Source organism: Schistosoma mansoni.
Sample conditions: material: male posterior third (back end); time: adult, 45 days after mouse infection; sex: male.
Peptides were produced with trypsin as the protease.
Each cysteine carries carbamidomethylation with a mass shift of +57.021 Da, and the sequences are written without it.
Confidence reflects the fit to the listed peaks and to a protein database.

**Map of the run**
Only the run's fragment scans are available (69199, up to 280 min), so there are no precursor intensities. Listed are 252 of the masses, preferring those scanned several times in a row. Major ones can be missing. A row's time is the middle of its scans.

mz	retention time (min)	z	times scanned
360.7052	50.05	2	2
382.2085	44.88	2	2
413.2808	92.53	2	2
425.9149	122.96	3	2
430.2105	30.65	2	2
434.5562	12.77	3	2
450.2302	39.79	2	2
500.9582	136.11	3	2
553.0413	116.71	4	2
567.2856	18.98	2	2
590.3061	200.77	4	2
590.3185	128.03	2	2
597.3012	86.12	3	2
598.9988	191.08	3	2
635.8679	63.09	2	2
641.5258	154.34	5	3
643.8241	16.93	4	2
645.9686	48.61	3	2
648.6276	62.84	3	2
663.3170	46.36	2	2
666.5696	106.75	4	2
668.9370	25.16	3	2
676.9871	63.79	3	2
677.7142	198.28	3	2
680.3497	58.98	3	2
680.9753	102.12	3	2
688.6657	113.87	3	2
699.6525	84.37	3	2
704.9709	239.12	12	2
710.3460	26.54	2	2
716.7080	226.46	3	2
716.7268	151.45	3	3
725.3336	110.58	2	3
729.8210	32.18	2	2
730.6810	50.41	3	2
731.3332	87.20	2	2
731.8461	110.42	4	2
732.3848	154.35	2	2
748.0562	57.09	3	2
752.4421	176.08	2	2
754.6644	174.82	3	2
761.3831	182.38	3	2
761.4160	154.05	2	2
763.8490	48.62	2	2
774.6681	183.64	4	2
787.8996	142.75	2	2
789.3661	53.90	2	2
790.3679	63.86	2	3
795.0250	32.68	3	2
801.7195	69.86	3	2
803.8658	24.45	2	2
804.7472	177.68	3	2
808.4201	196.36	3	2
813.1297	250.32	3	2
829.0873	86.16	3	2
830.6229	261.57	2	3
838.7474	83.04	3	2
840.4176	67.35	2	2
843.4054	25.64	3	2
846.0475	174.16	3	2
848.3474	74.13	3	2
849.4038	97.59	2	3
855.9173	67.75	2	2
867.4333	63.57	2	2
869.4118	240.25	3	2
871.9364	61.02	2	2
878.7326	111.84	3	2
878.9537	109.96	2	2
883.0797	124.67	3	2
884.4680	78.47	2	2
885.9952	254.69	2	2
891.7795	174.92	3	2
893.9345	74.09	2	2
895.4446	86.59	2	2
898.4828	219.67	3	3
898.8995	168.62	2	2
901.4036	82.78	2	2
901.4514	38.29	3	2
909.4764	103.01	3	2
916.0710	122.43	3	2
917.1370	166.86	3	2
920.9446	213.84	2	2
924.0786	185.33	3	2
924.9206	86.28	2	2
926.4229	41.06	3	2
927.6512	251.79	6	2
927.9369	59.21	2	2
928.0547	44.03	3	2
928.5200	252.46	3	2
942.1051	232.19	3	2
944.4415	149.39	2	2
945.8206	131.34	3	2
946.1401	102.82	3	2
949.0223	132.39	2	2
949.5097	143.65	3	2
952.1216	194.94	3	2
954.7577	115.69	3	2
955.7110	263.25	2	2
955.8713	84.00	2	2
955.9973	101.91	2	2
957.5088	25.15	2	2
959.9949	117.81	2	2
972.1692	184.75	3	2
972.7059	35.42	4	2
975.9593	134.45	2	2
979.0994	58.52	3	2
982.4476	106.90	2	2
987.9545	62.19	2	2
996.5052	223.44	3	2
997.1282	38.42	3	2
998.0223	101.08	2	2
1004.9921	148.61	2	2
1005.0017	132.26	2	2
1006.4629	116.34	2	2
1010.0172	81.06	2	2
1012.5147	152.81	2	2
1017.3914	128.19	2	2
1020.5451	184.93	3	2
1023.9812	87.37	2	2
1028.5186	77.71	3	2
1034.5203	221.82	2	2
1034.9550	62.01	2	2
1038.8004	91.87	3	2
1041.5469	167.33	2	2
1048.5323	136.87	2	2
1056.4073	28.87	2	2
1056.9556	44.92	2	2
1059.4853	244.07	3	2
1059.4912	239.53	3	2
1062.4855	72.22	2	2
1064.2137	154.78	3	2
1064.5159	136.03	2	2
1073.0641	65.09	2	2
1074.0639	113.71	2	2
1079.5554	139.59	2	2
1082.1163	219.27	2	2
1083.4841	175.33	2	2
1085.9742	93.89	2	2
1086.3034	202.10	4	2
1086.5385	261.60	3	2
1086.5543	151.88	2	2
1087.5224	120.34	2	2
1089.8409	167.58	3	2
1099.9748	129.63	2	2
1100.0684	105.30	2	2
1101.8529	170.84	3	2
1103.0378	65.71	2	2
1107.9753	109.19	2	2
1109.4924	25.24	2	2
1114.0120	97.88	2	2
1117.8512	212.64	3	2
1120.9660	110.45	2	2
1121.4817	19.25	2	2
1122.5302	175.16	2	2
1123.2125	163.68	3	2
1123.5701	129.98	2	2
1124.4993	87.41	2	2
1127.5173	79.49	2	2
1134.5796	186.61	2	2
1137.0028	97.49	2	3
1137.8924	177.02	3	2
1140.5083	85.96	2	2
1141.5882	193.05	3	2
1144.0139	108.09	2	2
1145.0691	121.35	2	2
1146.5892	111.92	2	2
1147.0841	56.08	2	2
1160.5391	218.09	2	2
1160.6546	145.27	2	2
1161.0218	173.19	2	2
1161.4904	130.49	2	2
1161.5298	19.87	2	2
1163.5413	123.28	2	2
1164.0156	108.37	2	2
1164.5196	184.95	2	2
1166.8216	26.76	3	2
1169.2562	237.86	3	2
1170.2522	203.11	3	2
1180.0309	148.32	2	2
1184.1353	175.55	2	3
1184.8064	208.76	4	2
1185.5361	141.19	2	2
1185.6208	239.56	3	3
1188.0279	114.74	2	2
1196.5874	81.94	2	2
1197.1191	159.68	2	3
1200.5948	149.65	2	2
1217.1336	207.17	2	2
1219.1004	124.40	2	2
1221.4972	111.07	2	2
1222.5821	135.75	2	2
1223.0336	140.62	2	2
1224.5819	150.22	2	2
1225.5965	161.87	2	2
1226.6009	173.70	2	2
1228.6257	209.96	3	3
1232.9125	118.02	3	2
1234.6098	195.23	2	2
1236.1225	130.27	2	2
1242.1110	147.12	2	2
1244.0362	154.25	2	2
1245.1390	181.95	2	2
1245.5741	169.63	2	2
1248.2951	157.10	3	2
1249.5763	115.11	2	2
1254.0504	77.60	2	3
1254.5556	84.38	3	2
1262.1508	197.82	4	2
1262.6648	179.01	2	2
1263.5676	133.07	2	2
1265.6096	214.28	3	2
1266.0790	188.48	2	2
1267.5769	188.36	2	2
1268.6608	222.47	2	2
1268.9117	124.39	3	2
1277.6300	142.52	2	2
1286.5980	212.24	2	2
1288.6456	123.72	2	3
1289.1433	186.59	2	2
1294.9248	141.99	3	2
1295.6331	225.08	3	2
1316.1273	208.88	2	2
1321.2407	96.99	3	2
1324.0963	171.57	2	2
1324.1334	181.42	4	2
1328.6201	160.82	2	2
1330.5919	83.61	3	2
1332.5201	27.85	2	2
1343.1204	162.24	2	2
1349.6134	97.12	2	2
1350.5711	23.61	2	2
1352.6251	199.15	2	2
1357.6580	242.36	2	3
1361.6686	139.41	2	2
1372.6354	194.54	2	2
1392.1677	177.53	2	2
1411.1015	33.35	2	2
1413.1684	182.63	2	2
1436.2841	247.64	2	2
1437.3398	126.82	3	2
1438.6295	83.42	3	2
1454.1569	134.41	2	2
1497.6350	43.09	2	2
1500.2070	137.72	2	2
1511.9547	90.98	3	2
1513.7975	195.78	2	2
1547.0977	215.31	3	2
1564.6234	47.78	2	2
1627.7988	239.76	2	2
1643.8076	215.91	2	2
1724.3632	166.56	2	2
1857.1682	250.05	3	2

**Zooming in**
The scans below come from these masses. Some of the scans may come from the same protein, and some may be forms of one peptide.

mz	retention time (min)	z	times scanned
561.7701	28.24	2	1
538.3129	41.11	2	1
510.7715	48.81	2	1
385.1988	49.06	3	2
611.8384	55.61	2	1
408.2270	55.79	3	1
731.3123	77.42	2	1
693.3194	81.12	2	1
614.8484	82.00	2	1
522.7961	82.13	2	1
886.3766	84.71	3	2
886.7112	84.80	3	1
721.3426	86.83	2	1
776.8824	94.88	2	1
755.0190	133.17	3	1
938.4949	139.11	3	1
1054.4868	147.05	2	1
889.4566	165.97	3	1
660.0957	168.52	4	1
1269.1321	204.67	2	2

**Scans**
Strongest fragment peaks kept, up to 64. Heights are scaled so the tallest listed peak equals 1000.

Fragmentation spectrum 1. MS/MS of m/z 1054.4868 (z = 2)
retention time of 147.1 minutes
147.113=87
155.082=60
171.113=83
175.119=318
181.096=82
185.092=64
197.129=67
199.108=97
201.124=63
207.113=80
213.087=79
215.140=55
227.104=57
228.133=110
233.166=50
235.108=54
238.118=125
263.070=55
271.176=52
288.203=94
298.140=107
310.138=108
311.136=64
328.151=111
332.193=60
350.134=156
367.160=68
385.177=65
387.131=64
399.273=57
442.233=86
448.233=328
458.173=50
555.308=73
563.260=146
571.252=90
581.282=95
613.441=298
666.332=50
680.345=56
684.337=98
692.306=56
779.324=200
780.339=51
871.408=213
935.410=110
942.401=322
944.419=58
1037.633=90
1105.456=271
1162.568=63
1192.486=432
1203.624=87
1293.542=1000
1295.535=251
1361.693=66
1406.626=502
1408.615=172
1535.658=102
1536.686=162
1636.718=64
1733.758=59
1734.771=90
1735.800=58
Interpretation: LGFGPTEITSYYSEDCIR
Confidence in the match: confident
Competing matches: none close
From: Dipeptidyl peptidase 3 (G4VG40)
Peak annotations: 175.12 = y1, 288.20 = y2, 448.23 = y3, 563.26 = y4, 692.31 = y5, 779.32 = y6, 942.40 = y7, 1105.46 = y8, 1192.49 = y9, 1293.54 = y10, 1406.63 = y11, 1535.66 = y12, 1636.72 = y13, 1733.76 = y14, 171.11 = b2, 271.18 = y2-17, 684.34 = b7-18, 155.08 = int. GP, 181.10 = int. PT-18, 197.13 = int. IT-18, 199.11 = int. PT, 215.14 = int. IT, 310.14 = int. PTE-18, 328.15 = int. PTE, 1734.77 = y14 iso1

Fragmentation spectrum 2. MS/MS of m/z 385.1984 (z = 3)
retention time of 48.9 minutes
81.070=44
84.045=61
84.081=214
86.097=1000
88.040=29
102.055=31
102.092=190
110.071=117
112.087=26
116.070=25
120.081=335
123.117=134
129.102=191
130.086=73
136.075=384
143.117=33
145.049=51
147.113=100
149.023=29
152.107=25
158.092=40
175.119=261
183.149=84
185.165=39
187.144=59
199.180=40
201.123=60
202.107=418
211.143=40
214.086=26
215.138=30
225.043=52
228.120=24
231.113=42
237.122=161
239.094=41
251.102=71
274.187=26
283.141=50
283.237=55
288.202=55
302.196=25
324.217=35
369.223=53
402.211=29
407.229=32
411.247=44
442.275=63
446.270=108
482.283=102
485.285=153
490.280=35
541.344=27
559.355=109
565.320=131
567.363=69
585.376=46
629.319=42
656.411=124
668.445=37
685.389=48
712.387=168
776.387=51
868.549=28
Interpretation: LTYFM[Oxidation]AHVR
Confidence in the match: confident
Competing matches: none close
From: NADH dehydrogenase [ubiquinone] 1 alpha subcomplex subunit 7 (C4Q2F9)
Peak annotations: 175.12 = y1, 274.19 = y2, 411.25 = y3, 482.28 = y4, 629.32 = y5, 776.39 = y6, 215.14 = b2, 158.09 = y1-17, 565.32 = y5-64, 712.39 = y6-64, 187.14 = a2, 86.10 = immonium L/I, 110.07 = immonium H, 112.09 = immonium R-17, 120.08 = immonium F, 136.08 = immonium Y

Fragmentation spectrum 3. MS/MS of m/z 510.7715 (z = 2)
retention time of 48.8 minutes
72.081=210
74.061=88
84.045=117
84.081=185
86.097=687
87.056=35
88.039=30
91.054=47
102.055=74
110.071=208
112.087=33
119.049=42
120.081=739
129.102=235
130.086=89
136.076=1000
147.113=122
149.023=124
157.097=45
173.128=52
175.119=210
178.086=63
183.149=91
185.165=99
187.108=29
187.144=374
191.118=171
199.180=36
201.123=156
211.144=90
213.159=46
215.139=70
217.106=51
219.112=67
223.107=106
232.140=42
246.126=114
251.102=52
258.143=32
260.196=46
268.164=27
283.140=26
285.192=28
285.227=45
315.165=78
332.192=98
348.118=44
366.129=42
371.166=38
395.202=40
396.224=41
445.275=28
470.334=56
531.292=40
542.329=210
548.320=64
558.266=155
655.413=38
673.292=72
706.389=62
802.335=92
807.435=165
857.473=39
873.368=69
Interpretation: YSDLPLGQK
Confidence in the match: confident
Competing matches: none close
From: Dipeptidyl peptidase 3 (G4VG40)
Peak annotations: 147.11 = y1, 332.19 = y3, 445.28 = y4, 542.33 = y5, 655.41 = y6, 857.47 = y8, 251.10 = b2, 366.13 = b3, 129.10 = y1-18, 130.09 = y1-17, 258.14 = y2-17, 315.17 = y3-17, 348.12 = b3-18, 223.11 = a2, 268.16 = int. PLG, 396.22 = int. PLGQ, 84.05 = immonium Q-17, 84.08 = immonium K-17, 86.10 = immonium L/I, 88.04 = immonium D, 136.08 = immonium Y

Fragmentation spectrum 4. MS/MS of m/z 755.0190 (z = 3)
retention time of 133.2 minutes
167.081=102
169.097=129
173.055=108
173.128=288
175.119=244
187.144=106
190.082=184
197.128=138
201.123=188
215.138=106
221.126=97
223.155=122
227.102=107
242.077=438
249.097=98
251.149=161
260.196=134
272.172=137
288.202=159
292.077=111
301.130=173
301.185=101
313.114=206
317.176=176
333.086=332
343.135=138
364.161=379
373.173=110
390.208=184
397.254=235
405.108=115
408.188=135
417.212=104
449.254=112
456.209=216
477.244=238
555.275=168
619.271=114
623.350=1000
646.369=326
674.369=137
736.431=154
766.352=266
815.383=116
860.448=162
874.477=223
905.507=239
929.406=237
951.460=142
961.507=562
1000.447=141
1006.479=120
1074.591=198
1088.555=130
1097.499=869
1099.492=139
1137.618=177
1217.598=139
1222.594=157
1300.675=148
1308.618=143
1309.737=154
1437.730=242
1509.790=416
Interpretation: DGCAFFQHYCQLLPEHIK
Confidence in the match: confident
Competing matches: none close
From: Dipeptidyl peptidase 3 (G4VG40)
Peak annotations: 260.20 = y2, 397.25 = y3, 623.35 = y5, 736.43 = y6, 1137.62 = y9, 1300.68 = y10, 1437.73 = y11, 173.06 = b2, 333.09 = b3

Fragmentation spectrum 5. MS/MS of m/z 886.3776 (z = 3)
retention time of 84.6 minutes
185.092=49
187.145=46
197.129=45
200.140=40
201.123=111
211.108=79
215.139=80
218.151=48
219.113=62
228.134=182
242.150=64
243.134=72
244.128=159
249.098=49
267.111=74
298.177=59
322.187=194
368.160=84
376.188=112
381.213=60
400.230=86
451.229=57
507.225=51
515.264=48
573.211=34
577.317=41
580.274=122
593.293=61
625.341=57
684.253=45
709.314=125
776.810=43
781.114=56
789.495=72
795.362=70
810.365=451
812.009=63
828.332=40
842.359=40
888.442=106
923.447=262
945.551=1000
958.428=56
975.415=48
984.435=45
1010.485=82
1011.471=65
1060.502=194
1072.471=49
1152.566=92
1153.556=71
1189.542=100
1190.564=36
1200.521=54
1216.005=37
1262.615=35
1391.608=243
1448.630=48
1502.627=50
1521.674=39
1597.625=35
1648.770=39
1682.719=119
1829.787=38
Interpretation: RM[Oxidation]GYHHQSNAHFHENSDSTGSNK
Confidence in the match: possible
Competing matches: none close
From: Dock-9, putative (A0A5K4F021), if the peptide is right
Peak annotations: 593.29 = y6, 795.36 = y8, 507.23 = b8^2+, 810.37 = b13^2+, 975.42 = b16^2+, 244.13 = y2-17

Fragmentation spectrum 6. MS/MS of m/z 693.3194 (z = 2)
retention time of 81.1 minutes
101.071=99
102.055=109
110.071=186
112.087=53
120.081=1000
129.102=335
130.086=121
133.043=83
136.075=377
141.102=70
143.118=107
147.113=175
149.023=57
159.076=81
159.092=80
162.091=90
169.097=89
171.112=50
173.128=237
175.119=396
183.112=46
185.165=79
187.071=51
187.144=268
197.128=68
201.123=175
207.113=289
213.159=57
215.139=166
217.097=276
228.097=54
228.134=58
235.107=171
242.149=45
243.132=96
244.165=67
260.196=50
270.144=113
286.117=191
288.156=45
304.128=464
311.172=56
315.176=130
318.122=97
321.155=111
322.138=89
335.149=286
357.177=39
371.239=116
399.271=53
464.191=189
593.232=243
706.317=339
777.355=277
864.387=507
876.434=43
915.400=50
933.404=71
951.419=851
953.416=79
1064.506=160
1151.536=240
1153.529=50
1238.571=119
Interpretation: FSSLSSAIEECR
Confidence in the match: confident
Competing matches: none close
From: Dipeptidyl peptidase 3 (G4VG40)
Peak annotations: 175.12 = y1, 335.15 = y2, 464.19 = y3, 593.23 = y4, 706.32 = y5, 777.36 = y6, 864.39 = y7, 951.42 = y8, 1064.51 = y9, 1151.54 = y10, 1238.57 = y11, 235.11 = b2, 322.14 = b3, 318.12 = y2-17, 933.40 = y8-18, 217.10 = b2-18, 304.13 = b3-18, 207.11 = a2, 159.08 = int. SA, 173.13 = int. SL-28, 183.11 = int. SL-18, 201.12 = int. SL, 215.14 = int. IE-28, 243.13 = int. IE, 270.14 = int. SSL-18, 288.16 = int. SSL, 102.06 = immonium E, 112.09 = immonium R-17, 120.08 = immonium F, 133.04 = immonium C(cam)

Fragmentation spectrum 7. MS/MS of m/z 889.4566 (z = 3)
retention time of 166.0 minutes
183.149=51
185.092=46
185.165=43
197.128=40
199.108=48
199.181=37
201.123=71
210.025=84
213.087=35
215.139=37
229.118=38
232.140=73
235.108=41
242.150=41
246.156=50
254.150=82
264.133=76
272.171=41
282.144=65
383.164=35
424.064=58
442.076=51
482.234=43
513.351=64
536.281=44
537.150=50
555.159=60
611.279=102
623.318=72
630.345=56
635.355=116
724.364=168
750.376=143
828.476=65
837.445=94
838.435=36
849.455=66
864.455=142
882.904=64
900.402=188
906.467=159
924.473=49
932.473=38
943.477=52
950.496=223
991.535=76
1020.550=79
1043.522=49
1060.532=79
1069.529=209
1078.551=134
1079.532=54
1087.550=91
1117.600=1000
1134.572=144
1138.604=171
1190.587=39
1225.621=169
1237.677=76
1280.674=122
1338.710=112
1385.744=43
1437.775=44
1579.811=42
Interpretation: TSHGVELISYPTTYPGVIQSFVDR
Confidence in the match: confident
Competing matches: none close
From: Dipeptidyl peptidase 3 (G4VG40)
Peak annotations: 536.28 = y4, 623.32 = y5, 864.46 = y7, 1020.55 = y9, 1117.60 = y10, 1280.67 = y11, 1579.81 = y14, 383.16 = b4, 482.23 = b5, 611.28 = b6, 724.36 = b7, 837.45 = b8, 924.47 = b9, 1087.55 = b10, 906.47 = b9-18, 1069.53 = b10-18, 199.11 = int. PT, 201.12 = int. IS, 229.12 = int. VE, 235.11 = int. SF, 242.15 = int. IQ, 254.15 = int. PGV

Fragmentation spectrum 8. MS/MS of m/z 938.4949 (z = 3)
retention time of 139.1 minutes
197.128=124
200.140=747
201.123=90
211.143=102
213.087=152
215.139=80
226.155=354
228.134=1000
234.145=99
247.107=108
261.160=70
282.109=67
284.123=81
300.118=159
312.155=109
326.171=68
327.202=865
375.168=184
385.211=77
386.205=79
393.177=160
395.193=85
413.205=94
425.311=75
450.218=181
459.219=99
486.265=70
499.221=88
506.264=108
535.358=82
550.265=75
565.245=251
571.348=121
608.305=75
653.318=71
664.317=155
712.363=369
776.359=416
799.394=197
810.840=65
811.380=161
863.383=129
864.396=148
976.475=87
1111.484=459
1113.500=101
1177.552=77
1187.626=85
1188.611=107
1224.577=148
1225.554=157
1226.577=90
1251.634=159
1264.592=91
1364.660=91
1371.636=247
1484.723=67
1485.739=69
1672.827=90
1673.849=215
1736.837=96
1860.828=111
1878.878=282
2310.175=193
Interpretation: NIVIPDSLPKPIVYSSNLSPEM[Oxidation]QQK
Confidence in the match: probable
Competing matches: none close
From: Tegumental antigen (SmTAL10, G4VRC7)
Peak annotations: 550.27 = y4, 776.36 = y6, 863.38 = y7, 976.48 = y8, 1177.55 = y10, 1264.59 = y11, 1736.84 = y15, 228.13 = b2, 327.20 = b3, 386.21 = y3-17, 486.27 = y4-64, 712.36 = y6-64, 799.39 = y7-64, 200.14 = a2, 282.11 = int. PDS-18, 300.12 = int. PDS, 326.17 = int. IPD, 413.21 = int. IPDS, 535.36 = int. PKPIV

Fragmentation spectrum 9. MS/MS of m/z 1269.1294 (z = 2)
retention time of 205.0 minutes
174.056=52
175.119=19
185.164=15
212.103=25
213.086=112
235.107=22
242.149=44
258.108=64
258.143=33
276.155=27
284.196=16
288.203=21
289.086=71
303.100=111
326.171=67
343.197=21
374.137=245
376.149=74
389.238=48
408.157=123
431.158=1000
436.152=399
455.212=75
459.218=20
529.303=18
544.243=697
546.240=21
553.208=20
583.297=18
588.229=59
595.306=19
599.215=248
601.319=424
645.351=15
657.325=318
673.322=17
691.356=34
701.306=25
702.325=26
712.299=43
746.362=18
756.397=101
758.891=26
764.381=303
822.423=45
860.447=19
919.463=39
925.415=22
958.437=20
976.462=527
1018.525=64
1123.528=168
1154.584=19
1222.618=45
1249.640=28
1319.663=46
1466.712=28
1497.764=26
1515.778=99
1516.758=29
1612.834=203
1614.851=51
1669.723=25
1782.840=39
Interpretation: [Acetyl]-MDFYINVPPPVHYLDVTEAFK
Confidence in the match: probable
Competing matches: none close
From: Dipeptidyl peptidase 3 (G4VG40)
Peak annotations: 595.31 = y5, 1222.62 = y10, 1515.78 = y13, 1612.83 = y14, 174.06 = b1, 289.09 = b2, 436.15 = b3, 599.22 = b4, 712.30 = b5, 925.42 = b7, 1497.76 = y13-18, 408.16 = a3, 691.36 = int. PPPVHY

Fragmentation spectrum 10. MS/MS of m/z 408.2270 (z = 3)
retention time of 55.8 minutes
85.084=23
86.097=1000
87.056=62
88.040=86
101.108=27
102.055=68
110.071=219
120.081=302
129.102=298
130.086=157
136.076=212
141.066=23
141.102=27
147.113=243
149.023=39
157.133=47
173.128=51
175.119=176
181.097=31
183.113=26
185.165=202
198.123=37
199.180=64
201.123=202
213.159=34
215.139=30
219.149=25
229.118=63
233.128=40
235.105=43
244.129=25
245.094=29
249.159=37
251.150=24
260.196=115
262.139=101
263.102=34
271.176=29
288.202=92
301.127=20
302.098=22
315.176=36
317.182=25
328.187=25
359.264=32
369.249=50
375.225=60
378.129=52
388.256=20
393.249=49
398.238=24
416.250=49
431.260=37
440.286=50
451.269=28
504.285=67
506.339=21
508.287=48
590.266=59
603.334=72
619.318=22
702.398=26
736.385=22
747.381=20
Interpretation: KSTVADDFVIK
Confidence in the match: confident
Competing matches: none close
From: Tegumental antigen (SmTAL10, G4VRC7)
Peak annotations: 147.11 = y1, 260.20 = y2, 359.26 = y3, 736.39 = y6, 317.18 = b3, 416.25 = b4, 129.10 = y1-18, 130.09 = y1-17, 198.12 = b2-18, 398.24 = b4-18, 101.11 = a1, 388.26 = a4, 302.10 = int. ADD, 378.13 = int. DDF, 86.10 = immonium L/I, 88.04 = immonium D, 120.08 = immonium F

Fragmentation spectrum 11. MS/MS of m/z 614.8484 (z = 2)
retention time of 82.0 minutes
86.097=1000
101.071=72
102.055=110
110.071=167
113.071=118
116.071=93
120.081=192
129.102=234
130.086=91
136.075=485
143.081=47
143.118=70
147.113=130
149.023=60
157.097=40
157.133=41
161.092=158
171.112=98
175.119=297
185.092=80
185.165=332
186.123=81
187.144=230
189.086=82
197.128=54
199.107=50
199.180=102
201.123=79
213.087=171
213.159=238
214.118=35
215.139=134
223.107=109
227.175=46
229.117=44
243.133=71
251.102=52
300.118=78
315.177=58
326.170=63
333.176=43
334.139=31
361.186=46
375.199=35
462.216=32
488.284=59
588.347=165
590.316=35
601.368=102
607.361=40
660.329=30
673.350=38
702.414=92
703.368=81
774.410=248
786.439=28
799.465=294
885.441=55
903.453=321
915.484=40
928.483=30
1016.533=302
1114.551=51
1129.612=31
Interpretation: VLIEADNSLVR
Confidence in the match: confident
Competing matches: none close
From: Dipeptidyl peptidase 3 (G4VG40)
Peak annotations: 175.12 = y1, 588.35 = y5, 703.37 = y6, 774.41 = y7, 903.45 = y8, 1016.53 = y9, 1129.61 = y10, 213.16 = b2, 885.44 = y8-18, 185.17 = a2, 86.10 = immonium L/I, 102.06 = immonium E

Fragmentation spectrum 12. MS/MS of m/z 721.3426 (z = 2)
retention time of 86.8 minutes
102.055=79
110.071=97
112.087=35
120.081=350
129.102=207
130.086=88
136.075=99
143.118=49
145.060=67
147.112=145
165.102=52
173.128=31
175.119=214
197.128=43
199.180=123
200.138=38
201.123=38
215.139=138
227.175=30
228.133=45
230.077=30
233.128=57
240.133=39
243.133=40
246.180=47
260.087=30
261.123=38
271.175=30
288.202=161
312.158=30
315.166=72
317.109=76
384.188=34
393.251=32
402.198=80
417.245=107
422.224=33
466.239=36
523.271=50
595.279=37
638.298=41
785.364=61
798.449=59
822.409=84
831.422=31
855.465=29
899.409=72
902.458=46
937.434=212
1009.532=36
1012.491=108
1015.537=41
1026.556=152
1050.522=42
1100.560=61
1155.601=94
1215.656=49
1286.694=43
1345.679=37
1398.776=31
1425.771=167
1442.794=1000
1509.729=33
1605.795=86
Interpretation: SGDGILNFDTSSTK
Confidence in the match: confident
Competing matches: none close
From: Dipeptidyl peptidase 3 (G4VG40)
Peak annotations: 147.11 = y1, 422.22 = y4, 523.27 = y5, 638.30 = y6, 785.36 = y7, 899.41 = y8, 1012.49 = y9, 145.06 = b2, 260.09 = b3, 317.11 = b4, 129.10 = y1-18, 130.09 = y1-17, 230.08 = int. GDG, 120.08 = immonium F
Probable co-eluting peptide: RATVLAGELDELR (2+, m/z 721.90): 175.12 = y1, 288.20 = y2, 417.25 = y3, 798.45 = b8, 831.42 = y7, 902.46 = y8, 1015.54 = y9, 1026.56 = b10, 1155.60 = b11, 1215.66 = y11, 1286.69 = y12

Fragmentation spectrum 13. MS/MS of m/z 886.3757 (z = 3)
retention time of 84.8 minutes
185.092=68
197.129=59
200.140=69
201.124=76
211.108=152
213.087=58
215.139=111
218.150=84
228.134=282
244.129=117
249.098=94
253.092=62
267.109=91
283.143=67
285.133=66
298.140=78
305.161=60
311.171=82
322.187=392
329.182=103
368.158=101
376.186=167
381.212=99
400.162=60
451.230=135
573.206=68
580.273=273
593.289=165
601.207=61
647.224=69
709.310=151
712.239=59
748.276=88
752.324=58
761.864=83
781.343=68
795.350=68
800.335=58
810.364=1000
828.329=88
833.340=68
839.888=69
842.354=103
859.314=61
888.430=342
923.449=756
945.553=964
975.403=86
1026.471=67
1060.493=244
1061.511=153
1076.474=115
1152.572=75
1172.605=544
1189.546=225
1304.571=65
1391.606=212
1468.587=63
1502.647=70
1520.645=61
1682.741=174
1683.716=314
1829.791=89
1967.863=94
Interpretation: RM[Oxidation]GYHHQSNAHFHENSDSTGSNK
Confidence in the match: possible
Competing matches: none close
From: Dock-9, putative (A0A5K4F021), if the peptide is right
Peak annotations: 593.29 = y6, 795.35 = y8, 810.36 = b13^2+, 975.40 = b16^2+, 244.13 = y2-17, 1304.57 = y12-18

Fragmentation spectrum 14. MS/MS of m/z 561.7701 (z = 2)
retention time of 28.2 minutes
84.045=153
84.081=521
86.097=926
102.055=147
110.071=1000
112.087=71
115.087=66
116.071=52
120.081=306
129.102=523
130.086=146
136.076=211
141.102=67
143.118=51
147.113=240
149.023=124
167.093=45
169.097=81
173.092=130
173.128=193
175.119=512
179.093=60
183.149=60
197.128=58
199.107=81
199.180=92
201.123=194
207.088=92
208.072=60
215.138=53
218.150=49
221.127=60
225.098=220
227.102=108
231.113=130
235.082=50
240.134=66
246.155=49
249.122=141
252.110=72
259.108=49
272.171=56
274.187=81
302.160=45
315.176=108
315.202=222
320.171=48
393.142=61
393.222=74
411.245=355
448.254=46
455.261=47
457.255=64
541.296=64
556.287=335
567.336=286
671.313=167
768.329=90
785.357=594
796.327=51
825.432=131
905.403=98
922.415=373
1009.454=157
Interpretation: ISHNDYFAR
Confidence in the match: confident
Competing matches: none close
From: NADH dehydrogenase [ubiquinone] 1 alpha subcomplex subunit 7 (C4Q2F9)
Peak annotations: 175.12 = y1, 246.16 = y2, 393.22 = y3, 556.29 = y4, 671.31 = y5, 785.36 = y6, 922.42 = y7, 1009.45 = y8, 201.12 = b2, 768.33 = y6-17, 320.17 = b3-18, 173.13 = a2, 207.09 = int. SH-18, 225.10 = int. SH, 252.11 = int. HN, 393.14 = int. NDY, 86.10 = immonium L/I, 110.07 = immonium H, 112.09 = immonium R-17, 120.08 = immonium F, 136.08 = immonium Y

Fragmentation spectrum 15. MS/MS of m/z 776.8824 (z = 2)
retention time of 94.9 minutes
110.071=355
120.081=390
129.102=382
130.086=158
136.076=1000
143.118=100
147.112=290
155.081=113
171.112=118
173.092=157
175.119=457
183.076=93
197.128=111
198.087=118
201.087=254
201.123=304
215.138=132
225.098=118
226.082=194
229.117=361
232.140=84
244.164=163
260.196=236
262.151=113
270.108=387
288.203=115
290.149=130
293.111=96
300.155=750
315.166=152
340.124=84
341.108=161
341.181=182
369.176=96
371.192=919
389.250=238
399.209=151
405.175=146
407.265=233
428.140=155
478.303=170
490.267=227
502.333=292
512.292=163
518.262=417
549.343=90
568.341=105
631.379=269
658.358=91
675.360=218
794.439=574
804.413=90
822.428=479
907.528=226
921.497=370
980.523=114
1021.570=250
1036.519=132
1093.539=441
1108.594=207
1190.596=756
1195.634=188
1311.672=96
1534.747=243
Interpretation: QNDSSNLYEITIR
Confidence in the match: confident
Competing matches: none close
From: Tegumental antigen (SmTAL10, G4VRC7)
Peak annotations: 175.12 = y1, 288.20 = y2, 389.25 = y3, 502.33 = y4, 631.38 = y5, 794.44 = y6, 907.53 = y7, 1021.57 = y8, 1108.59 = y9, 1195.63 = y10, 225.10 = b2-18, 226.08 = b2-17, 340.12 = b3-18, 341.11 = b3-17, 428.14 = b4-17, 315.17 = int. SNL, 136.08 = immonium Y

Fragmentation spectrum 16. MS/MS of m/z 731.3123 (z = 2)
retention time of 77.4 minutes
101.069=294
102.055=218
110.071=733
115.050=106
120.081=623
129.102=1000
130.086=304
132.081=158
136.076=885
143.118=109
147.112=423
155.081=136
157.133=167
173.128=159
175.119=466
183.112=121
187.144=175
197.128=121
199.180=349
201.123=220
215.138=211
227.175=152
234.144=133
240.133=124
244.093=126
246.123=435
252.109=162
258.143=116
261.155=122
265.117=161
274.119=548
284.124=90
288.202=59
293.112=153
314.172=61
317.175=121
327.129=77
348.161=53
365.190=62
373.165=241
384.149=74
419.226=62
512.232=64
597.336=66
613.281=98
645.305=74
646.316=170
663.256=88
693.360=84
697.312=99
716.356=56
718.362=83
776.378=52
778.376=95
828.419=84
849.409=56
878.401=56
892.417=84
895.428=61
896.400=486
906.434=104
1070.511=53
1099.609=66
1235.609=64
Interpretation: SWYEPGETYDSK
Confidence in the match: confident
Competing matches: none close
From: Dipeptidyl peptidase 3 (G4VG40)
Peak annotations: 147.11 = y1, 234.14 = y2, 512.23 = y4, 613.28 = y5, 896.40 = y8, 274.12 = b2, 129.10 = y1-18, 130.09 = y1-17, 246.12 = a2, 284.12 = int. EPG, 663.26 = int. PGETYD, 102.06 = immonium E, 136.08 = immonium Y

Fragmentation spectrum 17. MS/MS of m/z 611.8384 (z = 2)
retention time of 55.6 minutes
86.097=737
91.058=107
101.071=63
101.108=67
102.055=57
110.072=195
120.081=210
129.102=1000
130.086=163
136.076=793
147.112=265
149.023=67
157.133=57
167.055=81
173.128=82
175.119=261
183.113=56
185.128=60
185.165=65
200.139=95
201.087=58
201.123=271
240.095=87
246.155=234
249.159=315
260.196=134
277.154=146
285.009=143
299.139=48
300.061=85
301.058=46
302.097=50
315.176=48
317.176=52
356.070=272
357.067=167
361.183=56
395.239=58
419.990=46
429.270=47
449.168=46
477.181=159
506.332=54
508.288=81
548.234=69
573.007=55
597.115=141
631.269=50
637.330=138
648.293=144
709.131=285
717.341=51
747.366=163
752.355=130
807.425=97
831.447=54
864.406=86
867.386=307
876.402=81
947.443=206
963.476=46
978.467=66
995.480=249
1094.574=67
The same neutral mass as scan 10, in a different charge state and at about the same time. Shared peaks include that scan's b3, y1 and y2.
Interpretation: KSTVADDFVIK
Confidence in the match: confident
Competing matches: none close
From: Tegumental antigen (SmTAL10, G4VRC7)
Peak annotations: 147.11 = y1, 260.20 = y2, 506.33 = y4, 807.43 = y7, 1094.57 = y10, 317.18 = b3, 717.34 = b7, 864.41 = b8, 963.48 = b9, 129.10 = y1-18, 130.09 = y1-17, 101.11 = a1, 302.10 = int. ADD, 449.17 = int. ADDF, 86.10 = immonium L/I, 120.08 = immonium F

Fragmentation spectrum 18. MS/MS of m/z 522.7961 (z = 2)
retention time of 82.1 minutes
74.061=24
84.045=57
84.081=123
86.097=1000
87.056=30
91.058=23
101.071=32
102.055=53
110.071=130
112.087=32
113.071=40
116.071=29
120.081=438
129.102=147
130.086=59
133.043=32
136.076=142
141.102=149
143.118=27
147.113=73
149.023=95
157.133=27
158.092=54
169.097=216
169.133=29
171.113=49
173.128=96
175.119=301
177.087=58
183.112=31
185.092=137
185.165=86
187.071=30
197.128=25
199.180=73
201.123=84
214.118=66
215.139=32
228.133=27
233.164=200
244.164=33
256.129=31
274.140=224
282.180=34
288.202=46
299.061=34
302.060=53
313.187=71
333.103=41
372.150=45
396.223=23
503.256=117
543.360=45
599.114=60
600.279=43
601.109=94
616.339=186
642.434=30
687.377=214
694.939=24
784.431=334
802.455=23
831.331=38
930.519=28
Interpretation: FIPAINVDR
Confidence in the match: confident
Competing matches: none close
From: Dipeptidyl peptidase 3 (G4VG40)
Peak annotations: 175.12 = y1, 503.26 = y4, 616.34 = y5, 687.38 = y6, 784.43 = y7, 158.09 = y1-17, 233.16 = a2, 141.10 = int. PA-28, 169.10 = int. PA, 214.12 = int. NV, 228.13 = int. IN, 282.18 = int. IPA, 396.22 = int. PAIN, 86.10 = immonium L/I, 87.06 = immonium N, 112.09 = immonium R-17, 120.08 = immonium F

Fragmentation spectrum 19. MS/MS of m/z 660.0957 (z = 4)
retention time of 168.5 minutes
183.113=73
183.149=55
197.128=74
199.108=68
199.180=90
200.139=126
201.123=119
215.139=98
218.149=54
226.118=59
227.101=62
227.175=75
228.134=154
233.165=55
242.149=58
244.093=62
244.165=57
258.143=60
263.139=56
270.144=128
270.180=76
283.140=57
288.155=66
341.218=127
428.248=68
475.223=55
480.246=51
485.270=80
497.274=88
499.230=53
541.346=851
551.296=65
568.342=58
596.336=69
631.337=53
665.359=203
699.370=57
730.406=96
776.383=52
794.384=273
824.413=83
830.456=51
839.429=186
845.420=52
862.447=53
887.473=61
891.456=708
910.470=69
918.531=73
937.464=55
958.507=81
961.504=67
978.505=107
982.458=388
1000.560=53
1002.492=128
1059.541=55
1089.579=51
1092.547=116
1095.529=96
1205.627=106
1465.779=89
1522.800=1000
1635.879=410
Interpretation: DKGPVVENYIGFIETYRDPLGVR
Confidence in the match: probable
Competing matches: none close
From: Dipeptidyl peptidase 3 (G4VG40)
Peak annotations: 541.35 = y5, 1205.63 = y10, 1465.78 = y12, 1522.80 = y13, 1635.88 = y14, 631.34 = y22^4+, 497.27 = b5, 596.34 = b6, 839.43 = b8, 1002.49 = b9, 958.51 = y8-17, 1059.54 = y9-17, 891.46 = y15-17^2+, 226.12 = b2-18, 227.10 = b2-17, 283.14 = b3-18, 480.25 = b5-17, 568.34 = a6, 197.13 = int. PV, 244.09 = int. EN, 270.18 = int. LGV

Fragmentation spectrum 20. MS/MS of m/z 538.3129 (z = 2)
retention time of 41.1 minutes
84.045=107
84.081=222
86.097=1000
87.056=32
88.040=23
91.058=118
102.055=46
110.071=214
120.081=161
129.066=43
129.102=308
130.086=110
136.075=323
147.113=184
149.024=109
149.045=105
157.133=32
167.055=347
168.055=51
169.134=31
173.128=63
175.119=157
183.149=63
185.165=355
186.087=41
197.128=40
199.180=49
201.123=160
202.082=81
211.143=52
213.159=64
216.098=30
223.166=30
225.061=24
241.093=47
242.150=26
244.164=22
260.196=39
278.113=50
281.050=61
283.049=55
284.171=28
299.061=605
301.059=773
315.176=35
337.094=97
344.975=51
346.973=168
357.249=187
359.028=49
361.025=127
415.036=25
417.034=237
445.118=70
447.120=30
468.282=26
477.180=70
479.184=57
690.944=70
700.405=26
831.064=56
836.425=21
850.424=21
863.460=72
Interpretation: VIYNTQPIK
Confidence in the match: confident
Competing matches: none close
From: Tegumental antigen (SmTAL10, G4VRC7)
Peak annotations: 147.11 = y1, 260.20 = y2, 357.25 = y3, 863.46 = y7, 213.16 = b2, 129.10 = y1-18, 130.09 = y1-17, 468.28 = y4-17, 185.17 = a2, 84.05 = immonium Q-17, 84.08 = immonium K-17, 86.10 = immonium L/I, 87.06 = immonium N, 136.08 = immonium Y

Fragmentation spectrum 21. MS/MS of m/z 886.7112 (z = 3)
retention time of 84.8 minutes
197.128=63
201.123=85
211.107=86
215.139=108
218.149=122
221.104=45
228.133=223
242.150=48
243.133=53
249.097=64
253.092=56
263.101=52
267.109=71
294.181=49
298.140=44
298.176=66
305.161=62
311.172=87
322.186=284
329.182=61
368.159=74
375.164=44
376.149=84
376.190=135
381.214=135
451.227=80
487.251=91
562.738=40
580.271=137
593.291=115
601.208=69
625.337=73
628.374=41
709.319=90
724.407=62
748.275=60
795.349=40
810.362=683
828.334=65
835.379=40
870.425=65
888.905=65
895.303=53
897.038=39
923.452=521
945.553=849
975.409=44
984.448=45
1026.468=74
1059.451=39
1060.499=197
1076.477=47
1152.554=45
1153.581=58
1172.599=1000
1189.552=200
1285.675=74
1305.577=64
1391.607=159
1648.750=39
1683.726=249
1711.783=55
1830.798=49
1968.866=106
Interpretation: RM[Oxidation]GYHHQSNAHFHENSDSTGSNK as its M+1 isotope
Confidence in the match: unlikely
Competing matches: none close
From: Dock-9, putative (A0A5K4F021), if the peptide is right
Peak annotations: 593.29 = y6, 795.35 = y8, 810.36 = b13^2+, 975.41 = b16^2+

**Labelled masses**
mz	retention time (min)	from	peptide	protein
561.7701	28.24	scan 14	ISHNDYFAR	NADH dehydrogenase [ubiquinone] 1 alpha subcomplex subunit 7 (C4Q2F9)
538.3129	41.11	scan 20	VIYNTQPIK	SmTAL10
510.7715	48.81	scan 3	YSDLPLGQK	Dipeptidyl peptidase 3 (G4VG40)
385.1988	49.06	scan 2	LTYFM[Oxidation]AHVR	NADH dehydrogenase [ubiquinone] 1 alpha subcomplex subunit 7 (C4Q2F9)
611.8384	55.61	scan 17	KSTVADDFVIK	SmTAL10
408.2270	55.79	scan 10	KSTVADDFVIK	SmTAL10
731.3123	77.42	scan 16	SWYEPGETYDSK	Dipeptidyl peptidase 3 (G4VG40)
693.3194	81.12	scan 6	FSSLSSAIEECR	Dipeptidyl peptidase 3 (G4VG40)
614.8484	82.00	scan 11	VLIEADNSLVR	Dipeptidyl peptidase 3 (G4VG40)
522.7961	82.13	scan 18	FIPAINVDR	Dipeptidyl peptidase 3 (G4VG40)
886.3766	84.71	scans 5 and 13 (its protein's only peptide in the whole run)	RM[Oxidation]GYHHQSNAHFHENSDSTGSNK (uncertain)	Dock-9, putative (A0A5K4F021), if the peptide is right (rests on one peptide)
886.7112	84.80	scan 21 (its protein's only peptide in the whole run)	RM[Oxidation]GYHHQSNAHFHENSDSTGSNK as its M+1 isotope (only a guess)	Dock-9, putative (A0A5K4F021), if the peptide is right (rests on one peptide)
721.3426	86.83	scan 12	SGDGILNFDTSSTK	Dipeptidyl peptidase 3 (G4VG40)
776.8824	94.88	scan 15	QNDSSNLYEITIR	SmTAL10
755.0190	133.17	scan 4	DGCAFFQHYCQLLPEHIK	Dipeptidyl peptidase 3 (G4VG40)
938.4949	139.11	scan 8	NIVIPDSLPKPIVYSSNLSPEM[Oxidation]QQK	SmTAL10
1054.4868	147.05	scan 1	LGFGPTEITSYYSEDCIR	Dipeptidyl peptidase 3 (G4VG40)
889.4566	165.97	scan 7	TSHGVELISYPTTYPGVIQSFVDR	Dipeptidyl peptidase 3 (G4VG40)
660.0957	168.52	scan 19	DKGPVVENYIGFIETYRDPLGVR	Dipeptidyl peptidase 3 (G4VG40)
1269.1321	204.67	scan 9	[Acetyl]-MDFYINVPPPVHYLDVTEAFK	Dipeptidyl peptidase 3 (G4VG40)

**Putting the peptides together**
- Scans 1, 3, 4, 6, 7, 9, 11, 12, 16, 18 and 19: 11 peptides of Dipeptidyl peptidase 3 (G4VG40). These scans cover residues 1-21, 111-119, 158-175, 292-314, 451-464, 474-497, 574-584, 632-649 and 672-704 of its 725 residues.
- Scans 2 and 14: 2 peptides of NADH dehydrogenase [ubiquinone] 1 alpha subcomplex subunit 7 (C4Q2F9). These scans cover residues 9-17 and 53-61 of its 114 residues.
- Scans 8, 10, 15, 17 and 20: 4 peptides of Tegumental antigen (SmTAL10, G4VRC7). These scans cover residues 32-42, 79-103, 115-127 and 140-148 of its 185 residues.